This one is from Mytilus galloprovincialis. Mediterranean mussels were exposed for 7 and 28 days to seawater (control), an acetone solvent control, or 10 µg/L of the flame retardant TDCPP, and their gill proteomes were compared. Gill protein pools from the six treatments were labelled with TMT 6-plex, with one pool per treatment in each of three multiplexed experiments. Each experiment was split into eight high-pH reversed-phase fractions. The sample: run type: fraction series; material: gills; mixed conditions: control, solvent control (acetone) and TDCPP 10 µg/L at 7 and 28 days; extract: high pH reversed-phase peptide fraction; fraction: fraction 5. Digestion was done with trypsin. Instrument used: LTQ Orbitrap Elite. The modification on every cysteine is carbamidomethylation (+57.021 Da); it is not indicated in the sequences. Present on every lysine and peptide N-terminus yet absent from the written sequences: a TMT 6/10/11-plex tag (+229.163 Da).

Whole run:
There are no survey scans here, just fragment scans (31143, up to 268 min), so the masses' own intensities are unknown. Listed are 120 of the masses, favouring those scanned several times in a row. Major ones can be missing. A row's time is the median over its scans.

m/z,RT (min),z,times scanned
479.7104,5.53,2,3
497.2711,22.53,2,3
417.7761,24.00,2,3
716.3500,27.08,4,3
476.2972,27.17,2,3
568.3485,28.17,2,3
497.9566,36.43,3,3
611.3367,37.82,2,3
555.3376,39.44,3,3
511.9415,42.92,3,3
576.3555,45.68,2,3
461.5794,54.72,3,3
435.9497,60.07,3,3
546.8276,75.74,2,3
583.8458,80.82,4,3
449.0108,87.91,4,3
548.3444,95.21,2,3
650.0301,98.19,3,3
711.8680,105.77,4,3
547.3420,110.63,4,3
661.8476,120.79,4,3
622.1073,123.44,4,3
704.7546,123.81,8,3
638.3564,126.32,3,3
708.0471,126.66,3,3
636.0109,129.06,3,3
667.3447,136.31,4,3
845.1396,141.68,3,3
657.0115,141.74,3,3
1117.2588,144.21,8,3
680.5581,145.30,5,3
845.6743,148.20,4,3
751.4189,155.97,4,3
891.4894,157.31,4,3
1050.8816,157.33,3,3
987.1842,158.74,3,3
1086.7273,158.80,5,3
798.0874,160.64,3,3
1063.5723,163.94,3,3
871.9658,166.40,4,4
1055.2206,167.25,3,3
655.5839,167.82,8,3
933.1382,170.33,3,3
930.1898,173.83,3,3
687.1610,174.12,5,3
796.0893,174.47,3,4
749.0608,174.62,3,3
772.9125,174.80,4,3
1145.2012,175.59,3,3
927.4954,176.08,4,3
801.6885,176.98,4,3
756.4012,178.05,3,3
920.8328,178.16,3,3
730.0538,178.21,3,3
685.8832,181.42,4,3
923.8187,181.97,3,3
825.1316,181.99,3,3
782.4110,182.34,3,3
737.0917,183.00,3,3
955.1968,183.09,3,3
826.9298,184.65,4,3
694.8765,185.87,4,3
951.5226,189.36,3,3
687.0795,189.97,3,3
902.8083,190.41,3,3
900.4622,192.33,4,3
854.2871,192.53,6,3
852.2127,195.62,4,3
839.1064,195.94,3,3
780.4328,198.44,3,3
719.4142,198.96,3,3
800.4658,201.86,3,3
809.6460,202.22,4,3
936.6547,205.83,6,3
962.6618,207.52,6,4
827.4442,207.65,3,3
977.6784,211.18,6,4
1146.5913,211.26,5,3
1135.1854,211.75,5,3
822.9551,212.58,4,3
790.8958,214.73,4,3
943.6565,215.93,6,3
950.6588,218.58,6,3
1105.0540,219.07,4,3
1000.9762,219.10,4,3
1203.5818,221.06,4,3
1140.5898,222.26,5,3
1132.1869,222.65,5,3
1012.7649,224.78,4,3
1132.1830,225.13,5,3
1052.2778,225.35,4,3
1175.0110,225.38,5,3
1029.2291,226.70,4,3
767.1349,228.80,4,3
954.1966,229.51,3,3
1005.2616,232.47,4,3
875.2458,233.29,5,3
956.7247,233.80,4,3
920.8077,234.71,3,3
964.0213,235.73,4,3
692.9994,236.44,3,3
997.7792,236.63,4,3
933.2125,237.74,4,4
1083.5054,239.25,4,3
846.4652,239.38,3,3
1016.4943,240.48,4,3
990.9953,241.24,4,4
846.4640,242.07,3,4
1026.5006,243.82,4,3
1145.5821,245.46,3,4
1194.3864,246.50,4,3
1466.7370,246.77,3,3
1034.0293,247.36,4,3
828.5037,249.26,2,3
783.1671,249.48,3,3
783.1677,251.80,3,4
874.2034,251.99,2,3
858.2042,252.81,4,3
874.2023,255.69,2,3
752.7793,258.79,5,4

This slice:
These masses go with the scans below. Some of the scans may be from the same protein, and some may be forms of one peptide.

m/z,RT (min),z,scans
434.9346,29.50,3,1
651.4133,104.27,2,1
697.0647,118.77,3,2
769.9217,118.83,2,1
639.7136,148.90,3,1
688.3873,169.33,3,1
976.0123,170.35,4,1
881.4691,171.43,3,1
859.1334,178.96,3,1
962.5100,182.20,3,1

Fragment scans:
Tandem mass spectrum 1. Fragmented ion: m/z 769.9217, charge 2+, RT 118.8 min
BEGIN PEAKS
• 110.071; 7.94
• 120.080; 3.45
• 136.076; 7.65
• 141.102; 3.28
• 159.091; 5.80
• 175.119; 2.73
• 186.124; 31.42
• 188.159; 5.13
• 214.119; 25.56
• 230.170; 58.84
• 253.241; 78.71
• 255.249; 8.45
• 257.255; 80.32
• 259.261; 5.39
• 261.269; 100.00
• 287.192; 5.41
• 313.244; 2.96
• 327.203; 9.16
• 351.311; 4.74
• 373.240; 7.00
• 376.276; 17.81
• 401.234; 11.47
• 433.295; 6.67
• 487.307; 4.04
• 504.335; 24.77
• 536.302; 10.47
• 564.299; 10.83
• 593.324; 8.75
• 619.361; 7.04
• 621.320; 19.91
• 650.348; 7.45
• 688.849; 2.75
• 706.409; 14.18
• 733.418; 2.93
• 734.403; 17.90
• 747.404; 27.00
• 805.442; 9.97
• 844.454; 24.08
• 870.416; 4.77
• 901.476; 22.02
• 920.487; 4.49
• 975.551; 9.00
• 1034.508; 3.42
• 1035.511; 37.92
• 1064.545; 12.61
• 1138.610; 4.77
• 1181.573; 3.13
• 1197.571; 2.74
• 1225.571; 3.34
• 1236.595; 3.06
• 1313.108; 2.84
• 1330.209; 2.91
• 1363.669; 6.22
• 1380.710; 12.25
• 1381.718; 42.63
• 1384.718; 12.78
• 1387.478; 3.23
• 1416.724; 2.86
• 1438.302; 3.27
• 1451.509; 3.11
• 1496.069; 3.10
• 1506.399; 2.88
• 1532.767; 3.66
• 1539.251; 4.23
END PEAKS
Suggested sequence: GNYGIWDQK
How sure: 0.98
Runners-up: n/a
Fragment matches:
mz,ion
136.076,Y immonium
159.091,W immonium
230.170,intact tag
287.192,b1
373.240,a2
376.276,y1
401.234,b2
487.307,y2-NH3
504.335,y2
536.302,a3
564.299,b3
593.324,a4
619.361,y3
621.320,b4
706.409,a5
734.403,b5
805.442,y4
920.487,b6
975.551,y6
1035.511,b7
1138.610,y7

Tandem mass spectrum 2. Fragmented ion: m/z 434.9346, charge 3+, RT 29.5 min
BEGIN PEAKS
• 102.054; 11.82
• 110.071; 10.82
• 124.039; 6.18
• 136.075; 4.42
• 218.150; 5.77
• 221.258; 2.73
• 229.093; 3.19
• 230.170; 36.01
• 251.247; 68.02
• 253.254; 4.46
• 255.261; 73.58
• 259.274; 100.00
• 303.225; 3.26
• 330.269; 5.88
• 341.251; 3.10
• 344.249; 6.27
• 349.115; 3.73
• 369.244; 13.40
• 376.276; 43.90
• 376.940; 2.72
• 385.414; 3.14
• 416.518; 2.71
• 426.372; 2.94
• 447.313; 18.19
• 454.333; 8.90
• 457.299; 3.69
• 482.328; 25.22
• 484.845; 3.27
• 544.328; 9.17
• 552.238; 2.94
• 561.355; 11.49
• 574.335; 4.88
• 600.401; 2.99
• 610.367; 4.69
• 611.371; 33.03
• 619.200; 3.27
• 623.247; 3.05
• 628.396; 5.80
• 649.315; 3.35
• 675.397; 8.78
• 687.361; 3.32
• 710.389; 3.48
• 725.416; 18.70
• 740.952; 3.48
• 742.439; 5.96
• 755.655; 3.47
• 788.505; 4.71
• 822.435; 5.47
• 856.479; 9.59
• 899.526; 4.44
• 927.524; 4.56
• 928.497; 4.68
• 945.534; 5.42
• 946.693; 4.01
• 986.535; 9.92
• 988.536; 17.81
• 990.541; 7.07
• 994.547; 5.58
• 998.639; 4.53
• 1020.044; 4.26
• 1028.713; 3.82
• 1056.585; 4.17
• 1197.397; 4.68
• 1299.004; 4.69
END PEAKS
Suggested sequence: RIENNAK
How sure: 0.90
Runners-up: n/a
Fragment matches:
mz,ion
102.054,E immonium
230.170,intact tag
376.276,y1
447.313,y2
482.328,b2-NH3
544.328,y3-NH3
561.355,y3
600.401,a3
611.371,b3-NH3
628.396,b3
675.397,y4
725.416,b4-NH3
742.439,b4
856.479,b5
899.526,a6
927.524,b6

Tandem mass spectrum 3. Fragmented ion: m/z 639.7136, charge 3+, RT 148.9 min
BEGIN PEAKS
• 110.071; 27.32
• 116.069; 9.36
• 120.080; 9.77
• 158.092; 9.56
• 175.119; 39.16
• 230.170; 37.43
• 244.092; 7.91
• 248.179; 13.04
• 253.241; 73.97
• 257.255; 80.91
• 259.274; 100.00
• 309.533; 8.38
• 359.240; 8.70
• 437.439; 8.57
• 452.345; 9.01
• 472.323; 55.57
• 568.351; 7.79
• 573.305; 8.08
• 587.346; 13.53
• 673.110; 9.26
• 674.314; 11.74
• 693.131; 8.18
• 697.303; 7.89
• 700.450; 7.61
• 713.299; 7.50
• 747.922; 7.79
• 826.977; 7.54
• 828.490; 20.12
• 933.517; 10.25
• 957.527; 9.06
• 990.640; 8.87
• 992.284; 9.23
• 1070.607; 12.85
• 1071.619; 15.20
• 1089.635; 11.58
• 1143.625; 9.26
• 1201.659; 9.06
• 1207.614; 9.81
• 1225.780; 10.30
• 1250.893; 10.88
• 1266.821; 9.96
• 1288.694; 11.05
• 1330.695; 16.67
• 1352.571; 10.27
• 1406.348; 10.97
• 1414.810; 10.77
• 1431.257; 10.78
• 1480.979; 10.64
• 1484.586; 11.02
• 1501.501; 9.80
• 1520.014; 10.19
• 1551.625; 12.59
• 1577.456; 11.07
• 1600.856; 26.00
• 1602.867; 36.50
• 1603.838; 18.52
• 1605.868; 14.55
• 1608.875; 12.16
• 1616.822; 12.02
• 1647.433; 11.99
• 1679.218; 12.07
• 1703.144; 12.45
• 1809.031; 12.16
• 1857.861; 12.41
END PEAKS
Suggested sequence: KEMLELQDLALR
How sure: 0.99
Runners-up: n/a
Fragment matches:
mz,ion
158.092,y1-NH3
175.119,y1
230.170,intact tag
359.240,y3
472.323,y4
587.346,y5
828.490,y7
957.527,y8
1070.607,y9
1071.619,b5-H2O
1089.635,b5
1201.659,y10
1330.695,y11

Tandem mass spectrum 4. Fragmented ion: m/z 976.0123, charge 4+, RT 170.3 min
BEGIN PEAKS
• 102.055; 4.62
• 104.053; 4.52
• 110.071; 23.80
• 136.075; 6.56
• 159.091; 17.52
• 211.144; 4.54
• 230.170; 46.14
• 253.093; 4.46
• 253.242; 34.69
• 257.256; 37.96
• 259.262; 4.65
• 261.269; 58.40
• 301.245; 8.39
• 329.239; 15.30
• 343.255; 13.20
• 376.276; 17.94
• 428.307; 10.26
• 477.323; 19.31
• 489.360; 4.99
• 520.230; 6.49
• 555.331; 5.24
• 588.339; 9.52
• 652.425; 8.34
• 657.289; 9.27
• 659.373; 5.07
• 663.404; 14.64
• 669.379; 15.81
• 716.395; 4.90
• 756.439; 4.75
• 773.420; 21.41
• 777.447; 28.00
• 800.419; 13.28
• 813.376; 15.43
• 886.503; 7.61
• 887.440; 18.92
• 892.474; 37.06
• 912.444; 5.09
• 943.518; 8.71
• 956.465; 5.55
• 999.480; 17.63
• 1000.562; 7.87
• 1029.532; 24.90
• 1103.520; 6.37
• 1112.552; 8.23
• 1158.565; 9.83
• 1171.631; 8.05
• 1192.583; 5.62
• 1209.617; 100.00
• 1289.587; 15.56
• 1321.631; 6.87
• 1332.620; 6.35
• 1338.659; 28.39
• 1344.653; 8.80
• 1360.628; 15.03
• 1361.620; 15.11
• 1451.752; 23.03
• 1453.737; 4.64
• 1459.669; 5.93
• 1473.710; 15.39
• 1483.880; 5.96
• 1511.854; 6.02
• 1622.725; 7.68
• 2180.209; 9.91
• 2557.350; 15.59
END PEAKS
Suggested sequence: VVCAGGLGGPGKPLETVEVYDWEHDNWTK
How sure: 0.99
Runners-up: n/a
Fragment matches:
mz,ion
102.055,E immonium
110.071,H immonium
136.075,Y immonium
159.091,W immonium
230.170,intact tag
301.245,a1
329.239,b1
376.276,y1
428.307,b2
477.323,y2
588.339,b3
659.373,b4
663.404,y3
716.395,b5
756.439,b12(2+)
773.420,b6
777.447,y4
886.503,b7
892.474,y5
943.518,b8
1029.532,y6
1158.565,y7
1344.653,y8
1459.669,y9
1622.725,y10
2180.209,b18
2557.350,b21

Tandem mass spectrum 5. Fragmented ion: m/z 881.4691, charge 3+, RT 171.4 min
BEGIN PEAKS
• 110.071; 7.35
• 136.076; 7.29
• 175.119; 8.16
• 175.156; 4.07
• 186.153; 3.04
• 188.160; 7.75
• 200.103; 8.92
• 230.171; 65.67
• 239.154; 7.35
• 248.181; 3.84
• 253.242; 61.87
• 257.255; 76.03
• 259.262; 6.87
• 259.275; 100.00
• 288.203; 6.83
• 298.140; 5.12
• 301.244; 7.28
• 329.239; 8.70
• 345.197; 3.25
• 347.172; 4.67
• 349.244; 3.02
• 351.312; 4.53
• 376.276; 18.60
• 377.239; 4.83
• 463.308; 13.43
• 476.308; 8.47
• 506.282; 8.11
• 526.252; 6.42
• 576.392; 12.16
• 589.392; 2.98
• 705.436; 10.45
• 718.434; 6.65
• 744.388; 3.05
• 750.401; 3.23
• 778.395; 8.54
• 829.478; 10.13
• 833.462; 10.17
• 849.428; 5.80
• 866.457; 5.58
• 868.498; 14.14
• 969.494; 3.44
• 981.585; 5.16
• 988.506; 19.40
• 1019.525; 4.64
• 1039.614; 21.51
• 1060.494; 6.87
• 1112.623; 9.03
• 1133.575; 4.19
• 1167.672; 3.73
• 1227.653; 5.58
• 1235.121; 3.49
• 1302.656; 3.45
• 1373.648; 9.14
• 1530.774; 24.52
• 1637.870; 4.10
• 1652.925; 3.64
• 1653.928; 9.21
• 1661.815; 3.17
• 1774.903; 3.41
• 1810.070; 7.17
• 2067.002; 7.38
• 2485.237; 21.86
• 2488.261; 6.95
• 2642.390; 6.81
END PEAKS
Suggested sequence: FETGNARPAEIDMLYELSK
How sure: 0.99
Runners-up: n/a
Fragment matches:
mz,ion
136.076,Y immonium
230.171,intact tag
298.140,int. PAE
349.244,a1
376.276,y1
377.239,b1
463.308,y2
506.282,b2
526.252,int. PAEID
576.392,y3
705.436,y4
750.401,a5
778.395,b5
849.428,b6
868.498,y5
969.494,b15(2+)
981.585,y6
988.506,b7-NH3
1112.623,y7
1133.575,y18(2+)
1227.653,y8
1302.656,b10
1530.774,b12
1637.870,y12
1661.815,b13
1774.903,b14
2067.002,b16
2642.390,p

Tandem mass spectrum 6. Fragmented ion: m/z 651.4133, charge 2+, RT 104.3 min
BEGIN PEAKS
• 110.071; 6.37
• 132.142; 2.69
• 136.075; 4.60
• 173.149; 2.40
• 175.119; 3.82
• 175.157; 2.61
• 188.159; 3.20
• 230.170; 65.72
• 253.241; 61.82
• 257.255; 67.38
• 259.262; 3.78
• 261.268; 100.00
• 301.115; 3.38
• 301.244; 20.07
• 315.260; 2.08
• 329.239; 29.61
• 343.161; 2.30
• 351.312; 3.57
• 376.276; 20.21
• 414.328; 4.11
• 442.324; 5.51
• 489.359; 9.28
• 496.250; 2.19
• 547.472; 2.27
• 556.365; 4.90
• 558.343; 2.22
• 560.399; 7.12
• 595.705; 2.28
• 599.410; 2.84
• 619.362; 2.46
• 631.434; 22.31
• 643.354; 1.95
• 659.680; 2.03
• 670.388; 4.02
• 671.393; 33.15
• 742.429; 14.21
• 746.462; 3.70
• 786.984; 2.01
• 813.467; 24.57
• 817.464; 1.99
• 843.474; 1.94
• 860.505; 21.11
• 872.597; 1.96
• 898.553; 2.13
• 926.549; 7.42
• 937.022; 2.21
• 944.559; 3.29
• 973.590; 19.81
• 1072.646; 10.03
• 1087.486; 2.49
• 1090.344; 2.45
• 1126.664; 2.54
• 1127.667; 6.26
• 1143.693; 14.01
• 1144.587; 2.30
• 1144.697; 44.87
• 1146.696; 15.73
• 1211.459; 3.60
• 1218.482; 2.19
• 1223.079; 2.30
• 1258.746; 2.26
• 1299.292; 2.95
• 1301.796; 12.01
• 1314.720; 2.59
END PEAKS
Suggested sequence: VINDAALK
How sure: 0.99
Runners-up: n/a
Fragment matches:
mz,ion
230.170,intact tag
301.115,int. NDA
301.244,a1
329.239,b1
343.161,int. IND
376.276,y1
414.328,a2
442.324,b2
489.359,y2
556.365,b3
560.399,y3
631.434,y4
671.393,b4
742.429,b5
746.462,y5
813.467,b6
843.474,y6-NH3
860.505,y6
898.553,a7
926.549,b7
973.590,y7

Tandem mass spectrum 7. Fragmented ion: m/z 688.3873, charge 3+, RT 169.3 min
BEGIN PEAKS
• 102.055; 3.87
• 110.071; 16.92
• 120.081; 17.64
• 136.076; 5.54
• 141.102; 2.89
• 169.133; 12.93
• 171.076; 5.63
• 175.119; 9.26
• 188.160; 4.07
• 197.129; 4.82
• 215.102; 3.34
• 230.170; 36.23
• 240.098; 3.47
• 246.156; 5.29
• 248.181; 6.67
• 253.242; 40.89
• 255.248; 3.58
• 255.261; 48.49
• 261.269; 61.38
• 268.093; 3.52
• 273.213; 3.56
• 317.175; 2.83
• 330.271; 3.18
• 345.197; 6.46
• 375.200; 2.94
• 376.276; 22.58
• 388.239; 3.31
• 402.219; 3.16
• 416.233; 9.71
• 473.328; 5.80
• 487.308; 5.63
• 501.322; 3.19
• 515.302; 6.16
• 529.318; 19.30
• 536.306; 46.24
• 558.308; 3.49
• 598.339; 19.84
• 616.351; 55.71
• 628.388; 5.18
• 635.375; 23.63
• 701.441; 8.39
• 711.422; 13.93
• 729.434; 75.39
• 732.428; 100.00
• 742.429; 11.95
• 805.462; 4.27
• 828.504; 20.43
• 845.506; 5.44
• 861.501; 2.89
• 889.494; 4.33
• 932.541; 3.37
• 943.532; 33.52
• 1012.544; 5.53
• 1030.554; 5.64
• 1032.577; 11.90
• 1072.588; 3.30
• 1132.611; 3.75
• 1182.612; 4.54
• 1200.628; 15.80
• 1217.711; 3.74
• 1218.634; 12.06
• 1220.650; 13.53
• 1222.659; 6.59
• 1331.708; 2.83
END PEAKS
Suggested sequence: DALSLVDSTSLPVCK
How sure: 0.99
Runners-up: n/a
Fragment matches:
mz,ion
169.133,int. PV-CO
197.129,int. PV
215.102,int. VD
230.170,intact tag
345.197,b1
376.276,y1
388.239,a2
416.233,b2
501.322,a3
529.318,b3
536.306,y2
598.339,b4-H2O
616.351,b4
635.375,y3
701.441,a5
711.422,b5-H2O
729.434,b5
732.428,y4
828.504,b6
845.506,y5
932.541,y6
943.532,b7
1012.544,b8-H2O
1030.554,b8
1200.628,b10-H2O
1218.634,b10

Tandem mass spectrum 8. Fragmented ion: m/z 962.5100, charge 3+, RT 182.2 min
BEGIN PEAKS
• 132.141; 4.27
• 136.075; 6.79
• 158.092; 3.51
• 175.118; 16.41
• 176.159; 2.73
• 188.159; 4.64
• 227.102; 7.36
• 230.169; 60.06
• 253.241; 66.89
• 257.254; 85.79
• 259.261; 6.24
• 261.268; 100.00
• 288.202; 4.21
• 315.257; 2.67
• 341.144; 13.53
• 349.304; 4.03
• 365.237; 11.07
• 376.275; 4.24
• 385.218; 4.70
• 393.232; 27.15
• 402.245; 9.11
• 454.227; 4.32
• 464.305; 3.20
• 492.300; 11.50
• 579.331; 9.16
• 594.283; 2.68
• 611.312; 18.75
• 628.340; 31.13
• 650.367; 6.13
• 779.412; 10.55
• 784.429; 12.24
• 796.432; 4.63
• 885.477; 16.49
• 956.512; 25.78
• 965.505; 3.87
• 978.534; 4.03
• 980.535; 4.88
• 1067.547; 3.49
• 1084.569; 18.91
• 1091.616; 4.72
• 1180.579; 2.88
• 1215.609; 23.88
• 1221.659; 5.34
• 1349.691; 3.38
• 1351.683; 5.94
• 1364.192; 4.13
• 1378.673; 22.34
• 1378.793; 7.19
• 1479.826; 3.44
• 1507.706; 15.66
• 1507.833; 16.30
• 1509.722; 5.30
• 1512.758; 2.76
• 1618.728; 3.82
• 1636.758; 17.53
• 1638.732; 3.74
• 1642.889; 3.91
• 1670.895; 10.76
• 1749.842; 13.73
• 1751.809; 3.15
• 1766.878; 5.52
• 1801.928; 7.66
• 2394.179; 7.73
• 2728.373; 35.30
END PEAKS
Suggested sequence: YVSAEKLEEYMQATGVPENLR
How sure: 0.99
Runners-up: n/a
Fragment matches:
mz,ion
136.075,Y immonium
158.092,y1-NH3
175.118,y1
227.102,int. PE
230.169,intact tag
288.202,y2
341.144,int. PEN
365.237,a1
385.218,y3-NH3
393.232,b1
402.245,y3
454.227,int. PENL
464.305,a2
492.300,b2
579.331,b3
611.312,y5-NH3
628.340,y5
650.367,b4
779.412,b5
784.429,y7
885.477,y8
956.512,y9
965.505,b12(2+)
1067.547,y10-NH3
1084.569,y10
1215.609,y11
1378.673,y12
1378.793,b8
1507.706,y13
1507.833,b9
1636.758,y14
1670.895,b10
1749.842,y15
1801.928,b11

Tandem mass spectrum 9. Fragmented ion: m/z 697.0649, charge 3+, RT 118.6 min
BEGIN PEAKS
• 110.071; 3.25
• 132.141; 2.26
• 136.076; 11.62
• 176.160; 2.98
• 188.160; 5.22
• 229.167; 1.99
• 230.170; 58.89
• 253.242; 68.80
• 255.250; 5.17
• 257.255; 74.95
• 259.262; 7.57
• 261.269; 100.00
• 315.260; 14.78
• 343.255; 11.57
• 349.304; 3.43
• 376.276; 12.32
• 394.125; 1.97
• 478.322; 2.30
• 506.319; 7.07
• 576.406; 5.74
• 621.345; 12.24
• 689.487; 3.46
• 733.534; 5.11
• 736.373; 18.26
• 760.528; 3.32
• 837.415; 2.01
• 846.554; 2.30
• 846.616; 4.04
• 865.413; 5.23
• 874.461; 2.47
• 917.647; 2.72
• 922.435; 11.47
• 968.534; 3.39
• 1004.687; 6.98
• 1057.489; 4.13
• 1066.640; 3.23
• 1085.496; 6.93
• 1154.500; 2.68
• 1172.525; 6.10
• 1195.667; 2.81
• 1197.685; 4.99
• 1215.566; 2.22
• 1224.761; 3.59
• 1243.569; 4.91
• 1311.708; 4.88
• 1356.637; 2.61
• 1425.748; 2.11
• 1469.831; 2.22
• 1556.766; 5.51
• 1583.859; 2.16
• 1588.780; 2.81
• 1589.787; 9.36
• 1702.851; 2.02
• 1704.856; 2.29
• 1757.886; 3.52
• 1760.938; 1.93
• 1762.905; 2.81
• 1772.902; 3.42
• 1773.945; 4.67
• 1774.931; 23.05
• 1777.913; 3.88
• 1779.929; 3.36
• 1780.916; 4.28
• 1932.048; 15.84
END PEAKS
Suggested sequence: LYDDEGYSALKK
How sure: 0.99
Runners-up: n/a
Fragment matches:
mz,ion
136.076,Y immonium
230.170,intact tag
315.260,a1
343.255,b1
376.276,y1
394.125,int. YDD
478.322,a2
506.319,b2
621.345,b3
733.534,y2
736.373,b4
837.415,a5
846.616,y3
865.413,b5
917.647,y4
922.435,b6
1004.687,y5
1085.496,b7
1172.525,b8
1215.566,a9
1224.761,y7
1243.569,b9
1583.859,y10

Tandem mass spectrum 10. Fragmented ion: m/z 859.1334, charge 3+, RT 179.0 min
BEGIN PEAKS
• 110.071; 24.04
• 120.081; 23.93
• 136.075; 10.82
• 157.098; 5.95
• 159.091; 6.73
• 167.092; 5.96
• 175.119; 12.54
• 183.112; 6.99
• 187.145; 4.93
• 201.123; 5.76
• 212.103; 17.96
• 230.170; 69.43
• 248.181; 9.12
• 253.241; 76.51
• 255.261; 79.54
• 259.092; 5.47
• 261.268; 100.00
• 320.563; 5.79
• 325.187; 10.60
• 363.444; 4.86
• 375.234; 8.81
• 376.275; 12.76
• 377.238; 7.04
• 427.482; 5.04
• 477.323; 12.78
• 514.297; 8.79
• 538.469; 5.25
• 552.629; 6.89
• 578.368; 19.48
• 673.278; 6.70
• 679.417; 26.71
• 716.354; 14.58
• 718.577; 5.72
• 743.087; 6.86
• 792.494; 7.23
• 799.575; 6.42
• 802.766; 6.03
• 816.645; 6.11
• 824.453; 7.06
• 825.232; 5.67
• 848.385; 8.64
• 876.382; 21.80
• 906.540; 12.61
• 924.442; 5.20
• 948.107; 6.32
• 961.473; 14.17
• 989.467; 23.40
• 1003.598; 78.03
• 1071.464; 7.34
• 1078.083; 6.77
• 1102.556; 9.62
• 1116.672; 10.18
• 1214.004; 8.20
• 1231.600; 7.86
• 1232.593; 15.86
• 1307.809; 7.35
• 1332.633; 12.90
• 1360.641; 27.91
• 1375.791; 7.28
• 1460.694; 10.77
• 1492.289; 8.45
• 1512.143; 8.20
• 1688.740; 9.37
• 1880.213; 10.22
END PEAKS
Suggested sequence: FHSDCLIEEVIPNLTTTK
How sure: 0.99
Runners-up: n/a
Fragment matches:
mz,ion
110.071,H immonium
120.081,F immonium
230.170,intact tag
325.187,int. IPN
376.275,y1
377.238,b1
477.323,y2
514.297,b2
578.368,y3
679.417,y4
716.354,b4
792.494,y5
848.385,a5
876.382,b5
906.540,y6
961.473,a6
989.467,b6
1003.598,y7
1102.556,b7
1116.672,y8
1231.600,b8
1360.641,b9

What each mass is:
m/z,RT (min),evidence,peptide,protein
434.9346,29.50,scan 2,RIENNAK,"Malate dehydrogenase, cytoplasmic (A0A8B6C578)"
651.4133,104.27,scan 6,VINDAALK,"Malate dehydrogenase, cytoplasmic (A0A8B6C578)"
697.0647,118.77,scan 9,LYDDEGYSALKK,Translocon-associated protein subunit delta (A0A8B6GCA5)
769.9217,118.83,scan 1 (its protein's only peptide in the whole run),GNYGIWDQK,Carboxylic ester hydrolase (A0A8B6FDR5) (rests on one peptide)
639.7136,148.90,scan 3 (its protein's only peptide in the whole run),KEMLELQDLALR,DNA polymerase (A0A3L5TSA5) (rests on one peptide)
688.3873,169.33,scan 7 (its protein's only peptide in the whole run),DALSLVDSTSLPVCK,Aprataxin and PNK-like factor PBZ domain-containing protein (A0A8B6FHH6) (rests on one peptide)
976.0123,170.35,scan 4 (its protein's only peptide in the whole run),VVCAGGLGGPGKPLETVEVYDWEHDNWTK,Kelch domain-containing protein 8A (A0A8B6BGJ4) (rests on one peptide)
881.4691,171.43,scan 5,FETGNARPAEIDMLYELSK,"NADH dehydrogenase [ubiquinone] flavoprotein 1, mitochondrial (A0A8B6BFI3)"
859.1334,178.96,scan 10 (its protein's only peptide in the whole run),FHSDCLIEEVIPNLTTTK,Vacuolar protein sorting-associated protein 18 (A0A8B6ESC0) (rests on one peptide)
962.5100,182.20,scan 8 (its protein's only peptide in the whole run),YVSAEKLEEYMQATGVPENLR,Lipocalin/cytosolic fatty-acid binding domain-containing protein (A0A8B6GHC2) (rests on one peptide)

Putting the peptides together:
- Scans 2 and 6: 2 peptides of Malate dehydrogenase, cytoplasmic (MGAL_10B021662, A0A8B6C578). These scans cover residues 242-249 and 286-292 of its 529 residues.